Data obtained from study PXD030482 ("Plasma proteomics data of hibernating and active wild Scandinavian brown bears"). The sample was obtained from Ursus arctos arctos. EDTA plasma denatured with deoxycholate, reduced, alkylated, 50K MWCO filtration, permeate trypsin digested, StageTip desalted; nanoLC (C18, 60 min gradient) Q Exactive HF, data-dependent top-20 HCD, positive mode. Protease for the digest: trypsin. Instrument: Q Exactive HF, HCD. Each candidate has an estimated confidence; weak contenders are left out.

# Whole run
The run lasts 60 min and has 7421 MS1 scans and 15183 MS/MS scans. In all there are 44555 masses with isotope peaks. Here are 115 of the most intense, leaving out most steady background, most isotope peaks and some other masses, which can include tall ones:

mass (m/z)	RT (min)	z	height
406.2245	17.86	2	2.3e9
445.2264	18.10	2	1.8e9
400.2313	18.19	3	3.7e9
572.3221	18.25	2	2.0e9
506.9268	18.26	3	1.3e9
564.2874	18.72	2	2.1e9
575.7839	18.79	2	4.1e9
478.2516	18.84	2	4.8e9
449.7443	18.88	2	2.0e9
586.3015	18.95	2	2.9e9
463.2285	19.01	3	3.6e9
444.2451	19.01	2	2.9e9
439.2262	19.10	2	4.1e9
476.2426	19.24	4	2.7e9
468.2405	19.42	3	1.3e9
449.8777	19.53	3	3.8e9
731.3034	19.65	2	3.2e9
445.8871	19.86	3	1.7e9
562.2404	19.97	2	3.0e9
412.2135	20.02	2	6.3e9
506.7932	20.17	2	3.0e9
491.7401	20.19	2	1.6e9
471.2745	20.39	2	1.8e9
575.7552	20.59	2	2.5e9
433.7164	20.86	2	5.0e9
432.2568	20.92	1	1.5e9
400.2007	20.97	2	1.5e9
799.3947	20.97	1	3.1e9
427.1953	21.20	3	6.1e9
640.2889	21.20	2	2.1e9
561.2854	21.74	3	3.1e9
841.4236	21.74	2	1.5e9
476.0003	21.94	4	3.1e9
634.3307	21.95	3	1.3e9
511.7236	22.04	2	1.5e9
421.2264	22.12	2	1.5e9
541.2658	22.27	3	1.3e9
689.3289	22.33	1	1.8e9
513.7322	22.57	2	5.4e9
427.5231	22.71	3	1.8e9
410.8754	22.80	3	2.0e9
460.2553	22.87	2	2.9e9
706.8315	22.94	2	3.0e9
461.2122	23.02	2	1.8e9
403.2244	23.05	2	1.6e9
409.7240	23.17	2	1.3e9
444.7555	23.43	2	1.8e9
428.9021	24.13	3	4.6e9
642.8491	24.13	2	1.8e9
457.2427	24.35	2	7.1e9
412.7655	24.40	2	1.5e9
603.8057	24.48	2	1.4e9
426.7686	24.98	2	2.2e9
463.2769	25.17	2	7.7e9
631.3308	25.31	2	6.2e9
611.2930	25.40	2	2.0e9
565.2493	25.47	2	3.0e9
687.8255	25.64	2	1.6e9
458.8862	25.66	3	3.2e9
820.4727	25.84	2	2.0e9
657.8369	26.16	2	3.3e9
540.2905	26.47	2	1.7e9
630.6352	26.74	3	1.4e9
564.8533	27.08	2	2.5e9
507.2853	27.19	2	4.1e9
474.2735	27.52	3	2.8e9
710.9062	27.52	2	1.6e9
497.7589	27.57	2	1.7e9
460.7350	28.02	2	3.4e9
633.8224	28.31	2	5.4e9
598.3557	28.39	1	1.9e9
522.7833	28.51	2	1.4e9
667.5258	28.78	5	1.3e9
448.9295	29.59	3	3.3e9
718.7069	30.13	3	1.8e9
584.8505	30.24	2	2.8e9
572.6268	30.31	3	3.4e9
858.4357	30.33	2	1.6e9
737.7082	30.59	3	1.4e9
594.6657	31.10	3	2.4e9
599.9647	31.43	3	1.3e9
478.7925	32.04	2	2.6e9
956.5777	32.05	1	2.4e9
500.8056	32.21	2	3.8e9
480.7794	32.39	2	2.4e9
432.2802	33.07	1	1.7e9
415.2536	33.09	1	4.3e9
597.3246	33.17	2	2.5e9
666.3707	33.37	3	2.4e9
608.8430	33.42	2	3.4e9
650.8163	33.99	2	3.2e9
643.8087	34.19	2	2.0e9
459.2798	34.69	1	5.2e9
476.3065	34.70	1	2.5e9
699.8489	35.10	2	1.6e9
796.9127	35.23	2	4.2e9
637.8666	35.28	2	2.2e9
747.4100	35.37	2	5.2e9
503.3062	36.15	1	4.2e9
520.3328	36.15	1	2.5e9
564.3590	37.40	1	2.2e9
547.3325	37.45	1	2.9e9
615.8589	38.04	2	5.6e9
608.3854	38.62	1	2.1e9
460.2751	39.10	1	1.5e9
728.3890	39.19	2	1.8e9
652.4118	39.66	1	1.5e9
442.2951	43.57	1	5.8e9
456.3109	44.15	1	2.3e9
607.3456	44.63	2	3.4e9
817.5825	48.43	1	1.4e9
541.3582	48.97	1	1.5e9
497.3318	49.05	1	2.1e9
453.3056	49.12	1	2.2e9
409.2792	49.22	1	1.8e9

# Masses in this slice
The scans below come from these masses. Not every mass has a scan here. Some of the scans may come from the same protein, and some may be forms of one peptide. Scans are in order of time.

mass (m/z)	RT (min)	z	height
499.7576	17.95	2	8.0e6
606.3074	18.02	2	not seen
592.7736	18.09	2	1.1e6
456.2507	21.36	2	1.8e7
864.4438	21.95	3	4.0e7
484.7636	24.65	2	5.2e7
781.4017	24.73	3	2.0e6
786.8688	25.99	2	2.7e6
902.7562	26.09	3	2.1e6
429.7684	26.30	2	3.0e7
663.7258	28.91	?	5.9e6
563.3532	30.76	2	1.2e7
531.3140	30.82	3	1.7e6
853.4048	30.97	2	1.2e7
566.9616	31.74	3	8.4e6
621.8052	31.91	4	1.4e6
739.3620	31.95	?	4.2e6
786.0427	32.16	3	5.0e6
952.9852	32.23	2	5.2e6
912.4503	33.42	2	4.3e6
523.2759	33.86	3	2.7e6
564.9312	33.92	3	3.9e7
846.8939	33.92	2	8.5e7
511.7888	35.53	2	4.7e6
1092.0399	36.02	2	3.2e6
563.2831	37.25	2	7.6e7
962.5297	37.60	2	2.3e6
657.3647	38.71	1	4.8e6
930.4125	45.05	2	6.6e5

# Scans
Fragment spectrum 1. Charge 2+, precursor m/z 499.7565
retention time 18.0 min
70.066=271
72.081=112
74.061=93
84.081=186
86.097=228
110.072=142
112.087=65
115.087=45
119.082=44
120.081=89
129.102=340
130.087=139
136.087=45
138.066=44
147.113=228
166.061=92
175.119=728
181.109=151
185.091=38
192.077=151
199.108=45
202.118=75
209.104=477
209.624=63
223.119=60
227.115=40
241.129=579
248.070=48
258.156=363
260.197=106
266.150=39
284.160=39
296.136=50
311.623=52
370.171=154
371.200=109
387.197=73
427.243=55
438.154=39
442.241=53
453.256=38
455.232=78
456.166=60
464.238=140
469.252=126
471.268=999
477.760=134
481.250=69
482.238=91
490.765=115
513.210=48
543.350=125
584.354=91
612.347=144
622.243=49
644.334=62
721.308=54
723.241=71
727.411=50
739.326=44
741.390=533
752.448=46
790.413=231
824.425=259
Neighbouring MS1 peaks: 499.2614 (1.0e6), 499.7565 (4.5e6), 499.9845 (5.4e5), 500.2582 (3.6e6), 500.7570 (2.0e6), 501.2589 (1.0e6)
Best candidate: AHSC[Carbamidomethyl]PSVLK - secure
Annotation: 147.113 y1 | 260.197 y2 | 543.350 y5 | 790.413 y7 | 464.238 y8++ | 209.104 b2 | 296.136 b3 | 456.166 b4 | 739.326 b7 | 129.102 y1-H2O | 130.087 y1-NH3 | 387.197 y7-NH3++ | 455.232 y8-H2O++ | 438.154 b4-H2O | 622.243 b6-H2O | 311.623 b6-H2O++ | 721.308 b7-H2O | 181.109 a2 | 266.150 internal-PSV-H2O | 284.160 internal-PSV | 70.066 imm. P | 72.081 imm. V | 84.081 imm. K-NH3 | 86.097 imm. L/I | 110.072 imm. H

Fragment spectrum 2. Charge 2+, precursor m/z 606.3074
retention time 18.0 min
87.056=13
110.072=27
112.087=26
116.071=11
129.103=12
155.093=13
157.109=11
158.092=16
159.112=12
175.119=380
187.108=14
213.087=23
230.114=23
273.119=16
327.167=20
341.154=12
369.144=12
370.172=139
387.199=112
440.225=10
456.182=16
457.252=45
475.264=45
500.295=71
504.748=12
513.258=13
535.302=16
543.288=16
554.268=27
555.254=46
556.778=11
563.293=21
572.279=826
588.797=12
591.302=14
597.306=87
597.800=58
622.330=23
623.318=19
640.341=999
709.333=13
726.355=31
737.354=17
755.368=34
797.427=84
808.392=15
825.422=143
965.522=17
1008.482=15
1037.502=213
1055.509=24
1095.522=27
Best candidate: VSNRDPGVPDR - secure
Annotation: 175.119 y1 | 387.199 y3 | 543.288 y5 | 640.341 y6 | 755.368 y7 | 513.258 y9++ | 556.778 y10++ | 187.108 b2 | 457.252 b4 | 572.279 b5 | 726.355 b7 | 825.422 b8 | 1037.502 b10 | 157.109 y1-H2O | 158.092 y1-NH3 | 273.119 y2-NH3 | 370.172 y3-NH3 | 622.330 y6-H2O | 623.318 y6-NH3 | 737.354 y7-H2O | 1008.482 y9-NH3 | 504.748 y9-NH3++ | 1095.522 y10-NH3 | 440.225 b4-NH3 | 554.268 b5-H2O | 555.254 b5-NH3 | 709.333 b7-NH3 | 808.392 b8-NH3 | 159.112 a2 | 797.427 a8 | 597.306 precursor-H2O++ | 597.800 precursor-NH3++ | 213.087 internal-DP | 87.056 imm. N | 112.087 imm. R-NH3

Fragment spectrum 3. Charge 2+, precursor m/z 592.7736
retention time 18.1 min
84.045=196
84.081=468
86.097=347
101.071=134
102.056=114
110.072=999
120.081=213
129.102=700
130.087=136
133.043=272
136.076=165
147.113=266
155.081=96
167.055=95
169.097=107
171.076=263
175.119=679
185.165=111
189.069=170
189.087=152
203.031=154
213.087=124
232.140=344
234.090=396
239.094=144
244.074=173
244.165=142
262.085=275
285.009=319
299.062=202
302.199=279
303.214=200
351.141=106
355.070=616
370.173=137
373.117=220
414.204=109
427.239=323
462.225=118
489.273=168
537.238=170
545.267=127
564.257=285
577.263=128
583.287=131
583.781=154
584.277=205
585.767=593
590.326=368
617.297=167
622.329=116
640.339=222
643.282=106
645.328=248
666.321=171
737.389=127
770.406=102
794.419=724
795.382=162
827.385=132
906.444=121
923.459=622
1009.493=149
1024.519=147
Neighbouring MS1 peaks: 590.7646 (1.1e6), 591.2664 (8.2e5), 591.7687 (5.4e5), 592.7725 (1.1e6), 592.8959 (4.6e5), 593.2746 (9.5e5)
Best candidate: C[Carbamidomethyl]TEGFTADRK - secure
Annotation: 147.113 y1 | 303.214 y2 | 489.273 y4 | 590.326 y5 | 737.389 y6 | 794.419 y7 | 923.459 y8 | 462.225 y8++ | 1024.519 y9 | 262.085 b2 | 129.102 y1-H2O | 130.087 y1-NH3 | 906.444 y8-NH3 | 244.074 b2-H2O | 373.117 b3-H2O | 133.043 a1 | 234.090 a2 | 84.045 imm. E-H2O | 84.081 imm. K-NH3 | 102.056 imm. E | 120.081 imm. F

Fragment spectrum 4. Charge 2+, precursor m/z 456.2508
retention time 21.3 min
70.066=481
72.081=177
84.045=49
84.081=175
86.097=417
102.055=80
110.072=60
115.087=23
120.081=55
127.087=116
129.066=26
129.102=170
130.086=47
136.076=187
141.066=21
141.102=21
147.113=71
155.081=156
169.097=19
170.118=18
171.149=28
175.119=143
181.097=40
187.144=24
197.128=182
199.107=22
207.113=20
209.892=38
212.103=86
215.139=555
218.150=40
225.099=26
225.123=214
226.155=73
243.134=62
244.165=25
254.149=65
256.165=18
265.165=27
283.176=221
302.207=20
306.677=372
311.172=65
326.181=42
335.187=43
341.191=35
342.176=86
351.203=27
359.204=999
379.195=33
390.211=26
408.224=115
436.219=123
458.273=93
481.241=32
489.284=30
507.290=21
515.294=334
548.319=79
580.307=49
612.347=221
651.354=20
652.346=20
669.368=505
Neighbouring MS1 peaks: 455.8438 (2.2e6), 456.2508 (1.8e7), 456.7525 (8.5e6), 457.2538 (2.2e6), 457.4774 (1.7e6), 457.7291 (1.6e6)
Best candidate: ELGPGVPSR - secure
Annotation: 175.119 y1 | 359.204 y3 | 458.273 y4 | 515.294 y5 | 612.347 y6 | 306.677 y6++ | 669.368 y7 | 335.187 y7++ | 243.134 b2 | 341.191 y3-H2O | 342.176 y3-NH3 | 651.354 y7-H2O | 652.346 y7-NH3 | 326.181 y7-H2O++ | 225.123 b2-H2O | 379.195 b4-H2O | 436.219 b5-H2O | 102.055 a1 | 215.139 a2 | 127.087 internal-GP-CO | 155.081 internal-GP | 197.128 internal-VP | 212.103 internal-GPG | 254.149 internal-PGV | 311.172 internal-GPGV | 351.203 internal-PGVP | 70.066 imm. P | 72.081 imm. V | 84.045 imm. E-H2O | 86.097 imm. L/I

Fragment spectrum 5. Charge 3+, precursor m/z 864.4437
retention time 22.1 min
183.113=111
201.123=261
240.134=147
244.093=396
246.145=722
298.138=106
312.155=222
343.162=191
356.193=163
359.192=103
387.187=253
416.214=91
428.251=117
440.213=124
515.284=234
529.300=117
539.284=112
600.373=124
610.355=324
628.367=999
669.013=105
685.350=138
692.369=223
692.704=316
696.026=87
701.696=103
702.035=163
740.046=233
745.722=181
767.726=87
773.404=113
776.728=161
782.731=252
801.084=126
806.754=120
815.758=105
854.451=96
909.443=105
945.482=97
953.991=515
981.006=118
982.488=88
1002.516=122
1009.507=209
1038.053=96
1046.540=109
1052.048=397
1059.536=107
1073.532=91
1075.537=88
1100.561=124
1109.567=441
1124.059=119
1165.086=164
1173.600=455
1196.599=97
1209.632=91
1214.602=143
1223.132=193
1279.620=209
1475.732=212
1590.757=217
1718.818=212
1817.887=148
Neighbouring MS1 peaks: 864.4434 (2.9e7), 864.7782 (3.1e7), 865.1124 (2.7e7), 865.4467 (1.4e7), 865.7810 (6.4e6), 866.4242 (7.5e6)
Best candidate: AKLGAWSSSAHWNRHGAYLPGAPR selected as M+1 - outside chance / EKPRVQNELMVEEEDTALLGLR + a sodium ion in place of a proton (+21.982 Da) (site open) - outside chance
Annotation (best match): 610.355 y6 | 982.488 y18++ | 1075.537 y19++ | 1817.887 b17 | 909.443 b17++ | 183.113 b2-NH3

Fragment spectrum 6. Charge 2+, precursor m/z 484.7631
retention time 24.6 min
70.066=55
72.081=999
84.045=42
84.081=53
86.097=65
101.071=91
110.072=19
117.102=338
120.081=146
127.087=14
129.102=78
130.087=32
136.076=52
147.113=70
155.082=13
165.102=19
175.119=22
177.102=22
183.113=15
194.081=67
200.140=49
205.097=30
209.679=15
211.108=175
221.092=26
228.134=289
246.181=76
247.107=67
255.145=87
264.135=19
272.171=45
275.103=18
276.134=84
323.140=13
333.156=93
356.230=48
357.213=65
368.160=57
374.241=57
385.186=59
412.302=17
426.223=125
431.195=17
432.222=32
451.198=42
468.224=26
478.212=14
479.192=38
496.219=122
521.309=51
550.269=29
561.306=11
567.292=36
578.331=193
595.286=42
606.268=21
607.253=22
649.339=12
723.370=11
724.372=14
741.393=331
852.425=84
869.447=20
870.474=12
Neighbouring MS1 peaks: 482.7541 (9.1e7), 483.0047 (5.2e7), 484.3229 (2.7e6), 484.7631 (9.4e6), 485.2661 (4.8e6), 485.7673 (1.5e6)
Best candidate: VQYGFQVK - secure
Annotation: 147.113 y1 | 246.181 y2 | 374.241 y3 | 521.309 y4 | 578.331 y5 | 741.393 y6 | 869.447 y7 | 228.134 b2 | 595.286 b5 | 129.102 y1-H2O | 130.087 y1-NH3 | 356.230 y3-H2O | 357.213 y3-NH3 | 561.306 y5-NH3 | 724.372 y6-NH3 | 852.425 y7-NH3 | 211.108 b2-NH3 | 431.195 b4-NH3 | 200.140 a2 | 567.292 a5 | 177.102 internal-GF-CO | 205.097 internal-GF | 221.092 internal-YG | 276.134 internal-FQ | 333.156 internal-GFQ | 368.160 internal-YGF | 432.222 internal-GFQV | 496.219 internal-QYGF | 72.081 imm. V | 84.045 imm. Q-NH3 | 84.081 imm. K-NH3 | 101.071 imm. Q | 120.081 imm. F | 136.076 imm. Y

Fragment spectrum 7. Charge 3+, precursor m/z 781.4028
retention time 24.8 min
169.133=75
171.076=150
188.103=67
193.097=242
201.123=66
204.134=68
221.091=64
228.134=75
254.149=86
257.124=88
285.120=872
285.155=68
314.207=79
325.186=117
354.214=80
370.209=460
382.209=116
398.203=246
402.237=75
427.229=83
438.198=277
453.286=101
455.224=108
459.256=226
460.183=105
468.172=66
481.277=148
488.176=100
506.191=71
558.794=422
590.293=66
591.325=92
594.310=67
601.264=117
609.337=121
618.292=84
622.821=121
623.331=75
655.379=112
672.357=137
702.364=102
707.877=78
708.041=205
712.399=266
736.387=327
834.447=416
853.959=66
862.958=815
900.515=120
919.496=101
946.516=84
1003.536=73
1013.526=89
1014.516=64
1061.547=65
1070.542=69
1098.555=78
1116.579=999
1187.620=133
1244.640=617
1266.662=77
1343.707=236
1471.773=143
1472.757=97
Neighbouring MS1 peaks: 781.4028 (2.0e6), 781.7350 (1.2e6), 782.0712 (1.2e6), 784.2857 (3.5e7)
Best candidate: GYP[Oxidation]GNIGPVGAVGAP[Oxidation]GPHGPVGPTGK - favoured
Annotation: 204.134 y2 | 402.237 y4 | 459.256 y5 | 655.379 y7 | 712.399 y8 | 946.516 y10 | 1003.536 y11 | 1116.579 y12 | 558.794 y12++ | 1187.620 y13 | 594.310 y13++ | 1244.640 y14 | 622.821 y14++ | 1343.707 y15 | 672.357 y15++ | 707.877 y16++ | 1471.773 y17 | 736.387 y17++ | 834.447 y19++ | 862.958 y20++ | 919.496 y21++ | 1061.547 y24++ | 708.041 y24+++ | 221.091 b2 | 618.292 b6 | 1098.555 b12 | 853.959 y20-H2O++ | 488.176 b5-NH3 | 601.264 b6-NH3 | 193.097 a2 | 590.293 a6 | 171.076 internal-P[Oxidation]G | 228.134 internal-NI | 254.149 internal-GPV | 285.120 internal-P[Oxidation]GN | 285.155 internal-GNI | 325.186 internal-PVGA | 382.209 internal-NIGP | 398.203 internal-P[Oxidation]GNI | 455.224 internal-P[Oxidation]GNIG | 481.277 internal-PVGAVG

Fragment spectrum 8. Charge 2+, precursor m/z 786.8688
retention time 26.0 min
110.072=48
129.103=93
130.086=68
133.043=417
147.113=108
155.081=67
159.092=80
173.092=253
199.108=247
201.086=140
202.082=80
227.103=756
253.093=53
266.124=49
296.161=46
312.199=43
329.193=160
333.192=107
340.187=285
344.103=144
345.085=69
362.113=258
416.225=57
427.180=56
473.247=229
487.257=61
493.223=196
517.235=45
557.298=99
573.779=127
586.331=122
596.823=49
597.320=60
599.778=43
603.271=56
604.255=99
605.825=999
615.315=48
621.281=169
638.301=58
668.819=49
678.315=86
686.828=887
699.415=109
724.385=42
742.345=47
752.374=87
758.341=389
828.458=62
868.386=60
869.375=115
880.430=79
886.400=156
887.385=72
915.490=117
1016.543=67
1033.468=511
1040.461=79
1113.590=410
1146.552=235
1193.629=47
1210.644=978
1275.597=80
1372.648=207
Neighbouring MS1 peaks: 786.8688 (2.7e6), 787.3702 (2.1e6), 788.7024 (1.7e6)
Best candidate: AEPEIFQHQC[Carbamidomethyl]WK - secure
Annotation: 147.113 y1 | 333.192 y2 | 493.223 y3 | 621.281 y4 | 758.341 y5 | 886.400 y6 | 1033.468 y7 | 517.235 y7++ | 1146.552 y8 | 573.779 y8++ | 1275.597 y9 | 638.301 y9++ | 1372.648 y10 | 686.828 y10++ | 201.086 b2 | 427.180 b4 | 129.103 y1-H2O | 130.086 y1-NH3 | 603.271 y4-H2O | 604.255 y4-NH3 | 869.375 y6-NH3 | 678.315 y10-NH3++ | 742.345 y11-H2O++ | 173.092 a2 | 340.187 internal-PEI | 487.257 internal-PEIF | 615.315 internal-PEIFQ | 752.374 internal-PEIFQH | 110.072 imm. H | 133.043 imm. C(cam) | 159.092 imm. W
Likely co-fragmented peptide: NSC[Carbamidomethyl]PPTSELLGSPGR, 2+, precursor 786.38. Ions: 202.082 b2 | 329.193 y3 | 362.113 b3 | 416.225 y4 | 473.247 y5 | 586.331 y6 | 699.415 y7 | 828.458 y8 | 915.490 y9 | 1016.543 y10 | 1113.590 y11 | 1210.644 y12

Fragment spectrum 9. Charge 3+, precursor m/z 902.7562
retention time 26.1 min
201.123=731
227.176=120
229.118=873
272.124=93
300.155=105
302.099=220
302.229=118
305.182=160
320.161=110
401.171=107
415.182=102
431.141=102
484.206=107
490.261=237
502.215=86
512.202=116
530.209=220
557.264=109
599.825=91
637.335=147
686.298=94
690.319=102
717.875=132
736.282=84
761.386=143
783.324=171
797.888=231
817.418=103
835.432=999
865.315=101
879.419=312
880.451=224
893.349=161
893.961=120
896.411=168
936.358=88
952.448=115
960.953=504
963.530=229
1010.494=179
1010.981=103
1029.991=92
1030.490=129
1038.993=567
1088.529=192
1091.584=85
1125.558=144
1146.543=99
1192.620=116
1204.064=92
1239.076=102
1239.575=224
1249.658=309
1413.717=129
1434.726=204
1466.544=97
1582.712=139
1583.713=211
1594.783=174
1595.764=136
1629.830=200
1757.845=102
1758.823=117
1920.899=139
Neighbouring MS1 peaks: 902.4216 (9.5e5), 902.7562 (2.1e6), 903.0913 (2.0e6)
Best candidate: VEADDVGVYYC[Carbamidomethyl]GQN[Ammonia-loss]LQSPPTVGQAR - outside chance / VEADDVGVYYC[Carbamidomethyl]GQ[Ammonia-loss]NLQSPPTVGQAR - outside chance / VEADDVGVYYC[Carbamidomethyl]GQNLQ[Ammonia-loss]SPPTVGQAR - outside chance / VEADDVGVYYC[Carbamidomethyl]GQNLQSPPTVGQ[Ammonia-loss]AR - outside chance
Annotation (best match): 1595.764 y15 | 1758.823 y16 | 1010.981 y18++ | 1146.543 y21++ | 1239.575 y23++ | 229.118 b2 | 300.155 b3 | 415.182 b4 | 530.209 b5 | 686.298 b7 | 952.448 y17-H2O++ | 1030.490 y19-H2O++ | 512.202 b5-H2O | 201.123 a2 | 502.215 a5 | 272.124 internal-DVG | 302.099 internal-ADD | 320.161 internal-GVY | 431.141 internal-EADD

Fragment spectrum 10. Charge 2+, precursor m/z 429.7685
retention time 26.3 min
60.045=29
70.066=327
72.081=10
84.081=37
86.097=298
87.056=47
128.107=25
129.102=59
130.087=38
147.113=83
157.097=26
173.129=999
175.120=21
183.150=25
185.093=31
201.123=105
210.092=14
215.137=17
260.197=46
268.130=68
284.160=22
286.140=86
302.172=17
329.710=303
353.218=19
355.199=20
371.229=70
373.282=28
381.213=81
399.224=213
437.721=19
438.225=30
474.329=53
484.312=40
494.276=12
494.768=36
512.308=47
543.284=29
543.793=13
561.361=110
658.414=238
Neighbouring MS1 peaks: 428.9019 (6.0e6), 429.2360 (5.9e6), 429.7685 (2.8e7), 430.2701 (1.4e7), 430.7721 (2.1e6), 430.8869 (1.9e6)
Best candidate: SLPSTLIK - secure
Annotation: 147.113 y1 | 260.197 y2 | 373.282 y3 | 474.329 y4 | 561.361 y5 | 658.414 y6 | 329.710 y6++ | 201.123 b2 | 129.102 y1-H2O | 130.087 y1-NH3 | 60.045 a1 | 173.129 a2 | 157.097 internal-PS-CO | 185.093 internal-PS | 215.137 internal-TL | 268.130 internal-PST-H2O | 284.160 internal-STL-H2O | 286.140 internal-PST | 302.172 internal-STL | 399.224 internal-LPST | 512.308 internal-PSTLI | 70.066 imm. P | 84.081 imm. K-NH3 | 86.097 imm. L/I

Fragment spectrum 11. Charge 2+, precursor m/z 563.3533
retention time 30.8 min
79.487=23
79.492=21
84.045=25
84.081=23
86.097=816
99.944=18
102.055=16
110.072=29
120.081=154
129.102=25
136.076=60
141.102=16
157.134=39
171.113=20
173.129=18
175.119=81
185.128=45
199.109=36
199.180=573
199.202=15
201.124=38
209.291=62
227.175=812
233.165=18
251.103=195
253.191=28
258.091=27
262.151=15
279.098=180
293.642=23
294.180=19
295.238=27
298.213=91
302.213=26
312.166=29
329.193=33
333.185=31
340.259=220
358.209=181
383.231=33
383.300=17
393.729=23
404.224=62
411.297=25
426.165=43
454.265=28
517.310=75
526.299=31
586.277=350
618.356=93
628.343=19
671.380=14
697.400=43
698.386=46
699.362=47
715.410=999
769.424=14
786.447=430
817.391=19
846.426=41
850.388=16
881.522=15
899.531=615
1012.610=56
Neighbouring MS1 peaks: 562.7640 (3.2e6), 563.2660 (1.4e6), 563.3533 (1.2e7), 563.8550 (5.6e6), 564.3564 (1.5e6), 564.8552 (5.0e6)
Best candidate: ILLAPTLAASR - secure
Annotation: 175.119 y1 | 262.151 y2 | 333.185 y3 | 404.224 y4 | 517.310 y5 | 618.356 y6 | 715.410 y7 | 358.209 y7++ | 786.447 y8 | 393.729 y8++ | 899.531 y9 | 1012.610 y10 | 227.175 b2 | 340.259 b3 | 411.297 b4 | 697.400 y7-H2O | 698.386 y7-NH3 | 769.424 y8-NH3 | 881.522 y9-H2O | 199.180 a2 | 383.300 a4 | 157.134 internal-LA-CO | 171.113 internal-PT-CO | 185.128 internal-LA | 199.109 internal-PT | 298.213 internal-LLA | 383.231 internal-LAPT | 454.265 internal-PTLAA | 86.097 imm. L/I

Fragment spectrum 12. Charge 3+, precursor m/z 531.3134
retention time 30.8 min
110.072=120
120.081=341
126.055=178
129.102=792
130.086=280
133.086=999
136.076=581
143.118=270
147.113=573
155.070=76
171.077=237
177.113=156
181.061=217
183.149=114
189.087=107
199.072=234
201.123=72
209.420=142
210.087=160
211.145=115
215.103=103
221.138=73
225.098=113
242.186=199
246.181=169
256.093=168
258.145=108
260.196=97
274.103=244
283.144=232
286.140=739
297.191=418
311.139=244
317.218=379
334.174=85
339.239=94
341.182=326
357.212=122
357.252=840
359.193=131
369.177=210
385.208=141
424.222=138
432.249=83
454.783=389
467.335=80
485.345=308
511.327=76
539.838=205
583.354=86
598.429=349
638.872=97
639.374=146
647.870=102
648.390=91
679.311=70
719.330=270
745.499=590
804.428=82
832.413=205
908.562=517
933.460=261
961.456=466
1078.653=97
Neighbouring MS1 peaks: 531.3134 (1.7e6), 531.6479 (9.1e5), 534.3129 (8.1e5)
Best candidate: none found

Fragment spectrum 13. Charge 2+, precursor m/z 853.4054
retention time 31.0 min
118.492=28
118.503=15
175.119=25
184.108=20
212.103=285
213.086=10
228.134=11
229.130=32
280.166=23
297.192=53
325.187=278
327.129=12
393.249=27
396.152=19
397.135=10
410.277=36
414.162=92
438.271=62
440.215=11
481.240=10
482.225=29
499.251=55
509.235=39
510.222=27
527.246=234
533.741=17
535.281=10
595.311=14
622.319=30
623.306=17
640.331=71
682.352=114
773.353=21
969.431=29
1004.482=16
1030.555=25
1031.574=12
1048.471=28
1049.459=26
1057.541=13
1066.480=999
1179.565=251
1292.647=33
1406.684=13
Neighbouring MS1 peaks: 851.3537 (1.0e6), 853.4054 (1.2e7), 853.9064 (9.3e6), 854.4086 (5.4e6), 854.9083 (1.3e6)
Best candidate: SDPNIIPDGDFSSSVR - secure
Annotation: 175.119 y1 | 535.281 y5 | 682.352 y6 | 969.431 y9 | 1066.480 y10 | 533.741 y10++ | 1179.565 y11 | 1292.647 y12 | 1406.684 y13 | 414.162 b4 | 527.246 b5 | 640.331 b6 | 1048.471 y10-H2O | 1049.459 y10-NH3 | 396.152 b4-H2O | 397.135 b4-NH3 | 509.235 b5-H2O | 510.222 b5-NH3 | 622.319 b6-H2O | 623.306 b6-NH3 | 499.251 a5 | 184.108 internal-PN-CO | 212.103 internal-PN | 213.086 internal-DP | 228.134 internal-NI | 325.187 internal-PNI | 327.129 internal-DPN | 438.271 internal-PNII | 440.215 internal-DPNI

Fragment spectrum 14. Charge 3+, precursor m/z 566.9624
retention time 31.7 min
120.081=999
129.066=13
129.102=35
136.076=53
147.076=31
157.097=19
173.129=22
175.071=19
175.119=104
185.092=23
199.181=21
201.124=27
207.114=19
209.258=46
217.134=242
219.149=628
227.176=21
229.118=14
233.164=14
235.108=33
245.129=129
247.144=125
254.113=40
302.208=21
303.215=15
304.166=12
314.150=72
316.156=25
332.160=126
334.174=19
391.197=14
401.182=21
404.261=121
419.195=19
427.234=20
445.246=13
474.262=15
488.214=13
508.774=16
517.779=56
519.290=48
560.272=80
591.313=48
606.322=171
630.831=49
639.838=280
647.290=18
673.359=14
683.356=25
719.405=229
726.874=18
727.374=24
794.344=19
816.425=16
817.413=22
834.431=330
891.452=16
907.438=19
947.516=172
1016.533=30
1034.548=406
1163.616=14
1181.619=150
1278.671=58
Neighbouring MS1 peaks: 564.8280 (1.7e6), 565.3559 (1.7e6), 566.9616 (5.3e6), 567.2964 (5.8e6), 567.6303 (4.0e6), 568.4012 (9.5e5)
Best candidate: FVSSPFSLDLSDTKR - secure
Annotation: 175.119 y1 | 303.215 y2 | 404.261 y3 | 519.290 y4 | 606.322 y5 | 719.405 y6 | 834.431 y7 | 947.516 y8 | 474.262 y8++ | 1034.548 y9 | 517.779 y9++ | 1181.619 y10 | 591.313 y10++ | 1278.671 y11 | 639.838 y11++ | 683.356 y12++ | 726.874 y13++ | 247.144 b2 | 334.174 b3 | 816.425 y7-H2O | 817.413 y7-NH3 | 1016.533 y9-H2O | 508.774 y9-H2O++ | 1163.616 y10-H2O | 630.831 y11-H2O++ | 219.149 a2 | 147.076 internal-SS-CO | 157.097 internal-SP-CO | 173.129 internal-SL-CO | 175.071 internal-SS | 185.092 internal-SP | 201.124 internal-SL | 207.114 internal-FS-CO | 217.134 internal-PF-CO | 229.118 internal-LD | 235.108 internal-FS | 245.129 internal-PF | 314.150 internal-SPF-H2O | 332.160 internal-SPF | 419.195 internal-SSPF | 445.246 internal-PFSL | 560.272 internal-PFSLD | 673.359 internal-PFSLDL | 120.081 imm. F | 727.374 y13++ 13C

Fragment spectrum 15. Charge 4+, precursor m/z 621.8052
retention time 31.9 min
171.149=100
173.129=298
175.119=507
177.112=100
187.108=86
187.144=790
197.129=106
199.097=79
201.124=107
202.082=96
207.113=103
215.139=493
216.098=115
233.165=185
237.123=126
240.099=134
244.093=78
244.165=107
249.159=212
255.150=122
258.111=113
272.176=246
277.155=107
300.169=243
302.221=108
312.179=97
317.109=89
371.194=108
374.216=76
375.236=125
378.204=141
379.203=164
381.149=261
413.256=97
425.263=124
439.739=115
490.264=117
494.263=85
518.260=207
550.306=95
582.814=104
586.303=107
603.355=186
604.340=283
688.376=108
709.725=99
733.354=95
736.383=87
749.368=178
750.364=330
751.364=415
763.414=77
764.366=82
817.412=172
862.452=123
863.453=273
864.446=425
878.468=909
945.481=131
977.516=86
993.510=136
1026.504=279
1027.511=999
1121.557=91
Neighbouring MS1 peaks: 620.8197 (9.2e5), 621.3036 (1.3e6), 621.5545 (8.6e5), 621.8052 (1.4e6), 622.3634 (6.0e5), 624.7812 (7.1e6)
Best candidate: WLLSQQQADGSFQDPC[Carbamidomethyl]PVLHR selected as M+2 - probable
Annotation: 175.119 y1 | 312.179 y2 | 425.263 y3 | 878.468 y7 | 439.739 y7++ | 1121.557 y9 | 300.169 b2 | 413.256 b3 | 272.176 a2 | 244.093 internal-ADG

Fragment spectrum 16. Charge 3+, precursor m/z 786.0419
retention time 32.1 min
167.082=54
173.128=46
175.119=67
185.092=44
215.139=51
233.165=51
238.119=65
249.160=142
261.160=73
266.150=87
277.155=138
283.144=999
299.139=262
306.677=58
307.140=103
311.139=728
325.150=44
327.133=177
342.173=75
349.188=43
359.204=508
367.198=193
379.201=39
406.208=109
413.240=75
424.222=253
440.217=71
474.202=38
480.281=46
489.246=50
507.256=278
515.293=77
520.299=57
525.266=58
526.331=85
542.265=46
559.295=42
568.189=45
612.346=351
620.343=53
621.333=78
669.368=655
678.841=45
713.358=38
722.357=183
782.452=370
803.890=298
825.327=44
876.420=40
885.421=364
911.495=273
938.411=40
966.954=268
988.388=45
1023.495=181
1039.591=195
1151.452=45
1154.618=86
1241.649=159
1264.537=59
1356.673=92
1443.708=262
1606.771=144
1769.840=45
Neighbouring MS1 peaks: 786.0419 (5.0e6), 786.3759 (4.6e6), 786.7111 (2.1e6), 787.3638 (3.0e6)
Relative to scan 4, this peptide measures about 1444.62 Da heavier. The peaks in common include that scan's y1, y3, y5, y6, y6++ and y7.
Best candidate: YFLYYYSDSDKELGPGVPSR - secure
Annotation: 175.119 y1 | 359.204 y3 | 515.293 y5 | 612.346 y6 | 306.677 y6++ | 669.368 y7 | 782.452 y8 | 911.495 y9 | 1039.591 y10 | 520.299 y10++ | 1154.618 y11 | 1241.649 y12 | 621.333 y12++ | 1356.673 y13 | 678.841 y13++ | 1443.708 y14 | 722.357 y14++ | 1606.771 y15 | 803.890 y15++ | 1769.840 y16 | 885.421 y16++ | 966.954 y17++ | 1023.495 y18++ | 311.139 b2 | 424.222 b3 | 342.173 y3-NH3 | 713.358 y14-H2O++ | 876.420 y16-H2O++ | 406.208 b3-H2O | 283.144 a2 | 167.082 internal-PS-H2O | 185.092 internal-PS | 233.165 internal-FL-CO | 249.160 internal-LY-CO | 261.160 internal-FL | 277.155 internal-LY | 299.139 internal-YY-CO | 327.133 internal-YY | 440.217 internal-LYY

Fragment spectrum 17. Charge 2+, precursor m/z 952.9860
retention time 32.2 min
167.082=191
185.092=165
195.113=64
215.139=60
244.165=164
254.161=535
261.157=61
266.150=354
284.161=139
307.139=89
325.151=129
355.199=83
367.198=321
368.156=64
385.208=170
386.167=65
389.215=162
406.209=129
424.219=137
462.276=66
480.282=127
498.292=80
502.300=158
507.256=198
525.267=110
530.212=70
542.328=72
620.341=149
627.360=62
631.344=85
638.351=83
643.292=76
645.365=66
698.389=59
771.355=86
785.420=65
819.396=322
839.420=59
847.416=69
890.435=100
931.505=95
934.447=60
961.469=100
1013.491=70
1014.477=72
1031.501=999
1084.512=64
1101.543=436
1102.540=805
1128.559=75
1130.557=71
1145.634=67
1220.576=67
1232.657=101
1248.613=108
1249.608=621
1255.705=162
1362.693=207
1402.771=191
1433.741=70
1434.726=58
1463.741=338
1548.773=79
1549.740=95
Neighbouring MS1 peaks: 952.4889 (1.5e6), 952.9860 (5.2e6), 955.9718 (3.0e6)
Best candidate: SAPSVTLFAPSSEELGANK - favoured
Annotation: 261.157 y2 | 389.215 y4 | 502.300 y5 | 631.344 y6 | 847.416 y8 | 934.447 y9 | 1031.501 y10 | 1102.540 y11 | 1249.608 y12 | 1362.693 y13 | 1463.741 y14 | 1013.491 y10-H2O | 1014.477 y10-NH3 | 325.151 b4-H2O | 424.219 b5-H2O | 525.267 b6-H2O | 638.351 b7-H2O | 785.420 b8-H2O | 167.082 internal-PS-H2O | 185.092 internal-PS | 215.139 internal-TL | 266.150 internal-PSV-H2O | 284.161 internal-PSV | 355.199 internal-APSV | 385.208 internal-PSVT | 498.292 internal-PSVTL | 530.212 internal-PSSEE | 643.292 internal-PSSEEL | 645.365 internal-PSVTLF

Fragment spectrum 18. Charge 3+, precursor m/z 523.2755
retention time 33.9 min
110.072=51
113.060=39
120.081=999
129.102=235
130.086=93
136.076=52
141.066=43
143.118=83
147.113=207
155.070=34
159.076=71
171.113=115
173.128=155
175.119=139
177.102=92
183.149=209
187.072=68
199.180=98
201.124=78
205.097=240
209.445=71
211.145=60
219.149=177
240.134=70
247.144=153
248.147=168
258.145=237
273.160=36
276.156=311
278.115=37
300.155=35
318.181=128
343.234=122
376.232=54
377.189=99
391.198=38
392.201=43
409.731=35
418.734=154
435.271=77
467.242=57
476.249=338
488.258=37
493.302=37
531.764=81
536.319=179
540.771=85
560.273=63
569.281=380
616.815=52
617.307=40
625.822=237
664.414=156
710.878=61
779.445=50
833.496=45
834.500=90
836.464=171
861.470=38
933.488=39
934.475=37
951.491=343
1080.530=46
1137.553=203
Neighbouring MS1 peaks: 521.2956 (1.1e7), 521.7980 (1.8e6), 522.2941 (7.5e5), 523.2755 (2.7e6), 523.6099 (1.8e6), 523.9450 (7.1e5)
Best candidate: FGLLGEN[Deamidated]GDKTFLR - secure
Annotation: 175.119 y1 | 435.271 y3 | 536.319 y4 | 664.414 y5 | 779.445 y6 | 836.464 y7 | 418.734 y7++ | 951.491 y8 | 476.249 y8++ | 1080.530 y9 | 540.771 y9++ | 1137.553 y10 | 569.281 y10++ | 625.822 y11++ | 710.878 y13++ | 205.097 b2 | 318.181 b3 | 409.731 y7-H2O++ | 467.242 y8-H2O++ | 531.764 y9-H2O++ | 560.273 y10-H2O++ | 616.815 y11-H2O++ | 617.307 y11-NH3++ | 177.102 a2 | 143.118 internal-GL-CO | 159.076 internal-GE-CO | 171.113 internal-GL | 187.072 internal-GE | 300.155 internal-LGE | 120.081 imm. F

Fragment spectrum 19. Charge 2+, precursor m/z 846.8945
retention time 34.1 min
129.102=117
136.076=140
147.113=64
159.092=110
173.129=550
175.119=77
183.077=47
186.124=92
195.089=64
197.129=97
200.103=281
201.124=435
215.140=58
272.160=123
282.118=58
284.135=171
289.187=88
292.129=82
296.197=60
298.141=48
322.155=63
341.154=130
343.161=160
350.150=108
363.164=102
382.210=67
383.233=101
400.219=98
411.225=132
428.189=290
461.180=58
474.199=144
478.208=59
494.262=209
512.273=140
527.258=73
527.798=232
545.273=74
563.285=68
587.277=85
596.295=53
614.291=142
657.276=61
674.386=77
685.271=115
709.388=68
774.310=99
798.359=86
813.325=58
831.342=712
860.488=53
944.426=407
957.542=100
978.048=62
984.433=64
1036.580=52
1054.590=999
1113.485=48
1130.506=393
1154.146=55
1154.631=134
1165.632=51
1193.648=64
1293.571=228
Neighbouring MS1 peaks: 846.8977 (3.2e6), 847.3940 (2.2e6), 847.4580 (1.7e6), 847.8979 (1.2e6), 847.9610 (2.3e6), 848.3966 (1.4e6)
Best candidate: SIAQYWLGC[Carbamidomethyl]SVSGHQ - secure
Annotation: 284.135 y2 | 341.154 y3 | 428.189 y4 | 527.258 y5 | 614.291 y6 | 831.342 y8 | 944.426 y9 | 1130.506 y10 | 1293.571 y11 | 201.124 b2 | 272.160 b3 | 400.219 b4 | 563.285 b5 | 813.325 y8-H2O | 1113.485 y10-NH3 | 382.210 b4-H2O | 545.273 b5-H2O | 173.129 a2 | 195.089 internal-GH | 200.103 internal-AQ | 282.118 internal-SGH | 292.129 internal-QY | 322.155 internal-YW-CO | 350.150 internal-YW | 363.164 internal-AQY | 478.208 internal-QYW | 136.076 imm. Y | 159.092 imm. W

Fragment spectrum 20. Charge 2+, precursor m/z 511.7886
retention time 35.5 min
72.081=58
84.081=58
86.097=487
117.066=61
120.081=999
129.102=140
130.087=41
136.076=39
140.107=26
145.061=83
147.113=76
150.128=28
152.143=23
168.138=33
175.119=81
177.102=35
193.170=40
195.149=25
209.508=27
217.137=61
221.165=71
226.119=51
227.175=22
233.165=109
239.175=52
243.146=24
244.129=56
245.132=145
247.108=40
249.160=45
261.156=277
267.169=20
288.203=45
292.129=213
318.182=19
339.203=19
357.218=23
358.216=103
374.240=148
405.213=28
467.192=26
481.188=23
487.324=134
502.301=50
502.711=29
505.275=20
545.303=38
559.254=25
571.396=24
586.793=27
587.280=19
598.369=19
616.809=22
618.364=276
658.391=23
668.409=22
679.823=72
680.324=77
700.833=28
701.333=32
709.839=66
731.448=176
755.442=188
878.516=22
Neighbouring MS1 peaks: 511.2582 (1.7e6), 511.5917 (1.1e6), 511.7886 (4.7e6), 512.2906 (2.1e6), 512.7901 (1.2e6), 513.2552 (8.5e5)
Best candidate: SGFLMLLNK - secure
Annotation: 147.113 y1 | 261.156 y2 | 374.240 y3 | 487.324 y4 | 618.364 y5 | 731.448 y6 | 878.516 y7 | 145.061 b2 | 292.129 b3 | 405.213 b4 | 129.102 y1-H2O | 130.087 y1-NH3 | 243.146 y2-H2O | 244.129 y2-NH3 | 117.066 a2 | 217.137 internal-LM-CO | 227.175 internal-LL | 245.132 internal-LM | 318.182 internal-GFL | 358.216 internal-LML | 84.081 imm. K-NH3 | 86.097 imm. L/I | 120.081 imm. F

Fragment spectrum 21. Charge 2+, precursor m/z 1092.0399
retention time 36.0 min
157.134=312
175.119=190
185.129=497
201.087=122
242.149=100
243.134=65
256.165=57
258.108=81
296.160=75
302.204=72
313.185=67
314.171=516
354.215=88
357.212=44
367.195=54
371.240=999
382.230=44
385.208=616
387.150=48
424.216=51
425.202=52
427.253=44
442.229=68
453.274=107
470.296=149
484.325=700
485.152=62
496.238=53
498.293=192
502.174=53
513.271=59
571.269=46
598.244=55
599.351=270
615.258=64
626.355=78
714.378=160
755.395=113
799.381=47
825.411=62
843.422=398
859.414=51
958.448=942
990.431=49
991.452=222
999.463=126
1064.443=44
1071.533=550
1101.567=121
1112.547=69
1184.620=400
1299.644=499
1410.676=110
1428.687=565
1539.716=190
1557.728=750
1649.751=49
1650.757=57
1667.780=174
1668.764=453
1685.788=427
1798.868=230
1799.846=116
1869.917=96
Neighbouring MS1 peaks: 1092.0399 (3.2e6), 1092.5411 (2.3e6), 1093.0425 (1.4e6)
Best candidate: ALEALQEEDLIDEDDIPVR - secure
Annotation: 175.119 y1 | 371.240 y3 | 484.325 y4 | 599.351 y5 | 714.378 y6 | 843.422 y7 | 958.448 y8 | 1071.533 y9 | 1184.620 y10 | 1299.644 y11 | 1428.687 y12 | 1557.728 y13 | 1685.788 y14 | 1798.868 y15 | 1869.917 y16 | 185.129 b2 | 314.171 b3 | 385.208 b4 | 498.293 b5 | 626.355 b6 | 755.395 b7 | 999.463 b9 | 1112.547 b10 | 354.215 y3-NH3 | 825.411 y7-H2O | 1410.676 y12-H2O | 1539.716 y13-H2O | 1667.780 y14-H2O | 1668.764 y14-NH3 | 296.160 b3-H2O | 367.195 b4-H2O | 157.134 a2 | 357.212 a4 | 470.296 a5 | 201.087 internal-EA | 242.149 internal-LQ | 243.134 internal-LE | 258.108 internal-QE | 313.185 internal-ALQ | 387.150 internal-QEE | 427.253 internal-LEAL | 442.229 internal-EALQ | 502.174 internal-QEED

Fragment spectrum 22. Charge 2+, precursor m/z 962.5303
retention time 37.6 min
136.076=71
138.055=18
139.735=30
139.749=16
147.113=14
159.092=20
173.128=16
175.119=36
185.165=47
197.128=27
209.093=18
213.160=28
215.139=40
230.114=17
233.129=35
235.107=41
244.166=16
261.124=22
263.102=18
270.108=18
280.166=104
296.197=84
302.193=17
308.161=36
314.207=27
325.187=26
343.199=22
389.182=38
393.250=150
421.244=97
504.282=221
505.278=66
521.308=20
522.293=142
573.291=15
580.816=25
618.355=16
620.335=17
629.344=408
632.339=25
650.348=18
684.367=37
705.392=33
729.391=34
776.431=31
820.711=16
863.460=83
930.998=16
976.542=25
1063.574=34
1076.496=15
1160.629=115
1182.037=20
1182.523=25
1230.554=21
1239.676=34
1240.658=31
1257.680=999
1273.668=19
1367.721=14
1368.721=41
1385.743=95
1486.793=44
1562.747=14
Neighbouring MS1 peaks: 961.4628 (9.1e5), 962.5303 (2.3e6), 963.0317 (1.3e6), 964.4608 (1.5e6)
Best candidate: QPVLTQPPSLSASLGTTAR - secure
Annotation: 175.119 y1 | 505.278 y5 | 618.355 y6 | 705.392 y7 | 776.431 y8 | 863.460 y9 | 976.542 y10 | 1063.574 y11 | 1160.629 y12 | 580.816 y12++ | 1257.680 y13 | 629.344 y13++ | 1385.743 y14 | 1486.793 y15 | 325.187 b3 | 1239.676 y13-H2O | 1240.658 y13-NH3 | 620.335 y13-H2O++ | 1367.721 y14-H2O | 1368.721 y14-NH3 | 684.367 y14-H2O++ | 209.093 b2-NH3 | 308.161 b3-NH3 | 421.244 b4-NH3 | 521.308 b5-H2O | 522.293 b5-NH3 | 650.348 b6-NH3 | 185.165 internal-VL-CO | 197.128 internal-PV | 213.160 internal-VL | 215.139 internal-LT | 230.114 internal-TQ | 296.197 internal-VLT-H2O | 314.207 internal-VLT | 343.199 internal-LTQ

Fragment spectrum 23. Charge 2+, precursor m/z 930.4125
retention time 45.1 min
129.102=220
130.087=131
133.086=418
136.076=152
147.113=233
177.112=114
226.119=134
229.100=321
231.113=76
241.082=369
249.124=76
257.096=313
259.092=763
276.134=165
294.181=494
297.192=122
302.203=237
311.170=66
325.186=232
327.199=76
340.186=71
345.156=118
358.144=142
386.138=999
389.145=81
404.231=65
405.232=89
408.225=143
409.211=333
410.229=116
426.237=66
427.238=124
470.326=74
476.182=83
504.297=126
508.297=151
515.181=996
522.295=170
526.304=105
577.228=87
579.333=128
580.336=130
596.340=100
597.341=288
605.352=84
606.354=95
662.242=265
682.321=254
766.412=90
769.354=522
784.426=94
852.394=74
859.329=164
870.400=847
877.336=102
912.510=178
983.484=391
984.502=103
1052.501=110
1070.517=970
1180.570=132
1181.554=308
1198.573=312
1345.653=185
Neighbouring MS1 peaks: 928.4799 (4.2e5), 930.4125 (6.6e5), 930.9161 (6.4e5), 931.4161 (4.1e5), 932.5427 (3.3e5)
Best candidate: C[Pyro-carbamidomethyl]LEEFQSLTSC[Carbamidomethyl]LDFK - favoured
Annotation: 147.113 y1 | 294.181 y2 | 409.211 y3 | 522.295 y4 | 682.321 y5 | 769.354 y6 | 870.400 y7 | 983.484 y8 | 1070.517 y9 | 1198.573 y10 | 1345.653 y11 | 257.096 b2 | 386.138 b3 | 515.181 b4 | 662.242 b5 | 877.336 b7 | 129.102 y1-H2O | 130.087 y1-NH3 | 852.394 y7-H2O | 1052.501 y9-H2O | 1180.570 y10-H2O | 1181.554 y10-NH3 | 859.329 b7-H2O | 229.100 a2 | 358.144 a3 | 241.082 internal-EE-H2O | 259.092 internal-EE | 276.134 internal-FQ | 389.145 internal-C[Carbamidomethyl]LD | 476.182 internal-SC[Carbamidomethyl]LD

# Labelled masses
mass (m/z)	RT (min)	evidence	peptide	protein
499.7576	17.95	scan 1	AHSC[Carbamidomethyl]PSVLK	PROS1
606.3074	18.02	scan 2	VSNRDPGVPDR	Ig-like domain-containing protein (A0A452TS12)
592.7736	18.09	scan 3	C[Carbamidomethyl]TEGFTADRK	VTN
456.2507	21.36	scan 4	ELGPGVPSR	Ig-like domain-containing protein (A0A452RJH2)
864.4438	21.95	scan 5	AKLGAWSSSAHWNRHGAYLPGAPR selected as M+1 (only a guess)	-
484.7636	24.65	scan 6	VQYGFQVK	C4A
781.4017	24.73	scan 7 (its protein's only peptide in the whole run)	GYP[Oxidation]GNIGPVGAVGAP[Oxidation]GPHGPVGPTGK (uncertain)	COL1A2, if the peptide is right (rests on one peptide)
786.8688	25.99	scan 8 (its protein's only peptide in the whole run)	AEPEIFQHQC[Carbamidomethyl]WK	CD59 (rests on one peptide)
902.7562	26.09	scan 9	VEADDVGVYYC[Carbamidomethyl]GQN[Ammonia-loss]LQSPPTVGQAR (only a guess)	a variant or close relative of Ig-like domain-containing protein (A0A452TS12), if the peptide is right
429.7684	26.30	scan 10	SLPSTLIK	Ig-like domain-containing protein (A0A452TS12)
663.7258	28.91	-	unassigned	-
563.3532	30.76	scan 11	ILLAPTLAASR	C4A
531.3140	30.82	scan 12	unassigned	-
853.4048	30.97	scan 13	SDPNIIPDGDFSSSVR	C4A
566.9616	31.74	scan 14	FVSSPFSLDLSDTKR	C4A
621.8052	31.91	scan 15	WLLSQQQADGSFQDPC[Carbamidomethyl]PVLHR selected as M+2	C4A
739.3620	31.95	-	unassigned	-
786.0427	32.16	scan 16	YFLYYYSDSDKELGPGVPSR	Ig-like domain-containing protein (A0A452RJH2)
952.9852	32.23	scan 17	SAPSVTLFAPSSEELGANK (uncertain)	-
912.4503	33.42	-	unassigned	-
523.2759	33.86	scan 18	FGLLGEN[Deamidated]GDKTFLR	C4A
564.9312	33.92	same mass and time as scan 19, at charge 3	SIAQYWLGC[Carbamidomethyl]SVSGHQ	VTN
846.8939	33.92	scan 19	SIAQYWLGC[Carbamidomethyl]SVSGHQ	VTN
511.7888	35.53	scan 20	SGFLMLLNK	PROS1
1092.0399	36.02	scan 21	ALEALQEEDLIDEDDIPVR	C4A
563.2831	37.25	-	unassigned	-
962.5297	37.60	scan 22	QPVLTQPPSLSASLGTTAR	Ig-like domain-containing protein (A0A452RJH2)
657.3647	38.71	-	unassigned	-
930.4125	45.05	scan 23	C[Pyro-carbamidomethyl]LEEFQSLTSC[Carbamidomethyl]LDFK (uncertain)	APOM, if the peptide is right

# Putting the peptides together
- Scans 1 and 20: 2 peptides of Vitamin K-dependent protein S (PROS1, A0A384D6Q6, Ursus maritimus). These scans cover residues 344-352 and 818-826 of its 831 residues.
- Scans 2 and 10: 2 peptides of Ig-like domain-containing protein (A0A452TS12, Ursus maritimus). These scans cover residues 61-71 and 210-217 of its 228 residues. Scan 9 may belong here too.
- Scans 3 and 19: 2 peptides of Vitronectin (VTN, A0A384CFD0, Ursus maritimus). These scans cover residues 28-37 and 456-470 of its 470 residues.
- Scans 4, 16 and 22: 3 peptides of Ig-like domain-containing protein (A0A452RJH2, Ursus americanus). These scans cover residues 20-38 and 67-86 of its 175 residues.
- Scans 6, 11, 13, 14, 15, 18 and 21: 7 peptides of Complement C4-A isoform X1 (C4A, A0A8M1H0V4, Ursus maritimus). These scans cover residues 283-296, 361-375, 755-773, 962-977, 1014-1024, 1104-1124 and 1621-1628 of its 1742 residues.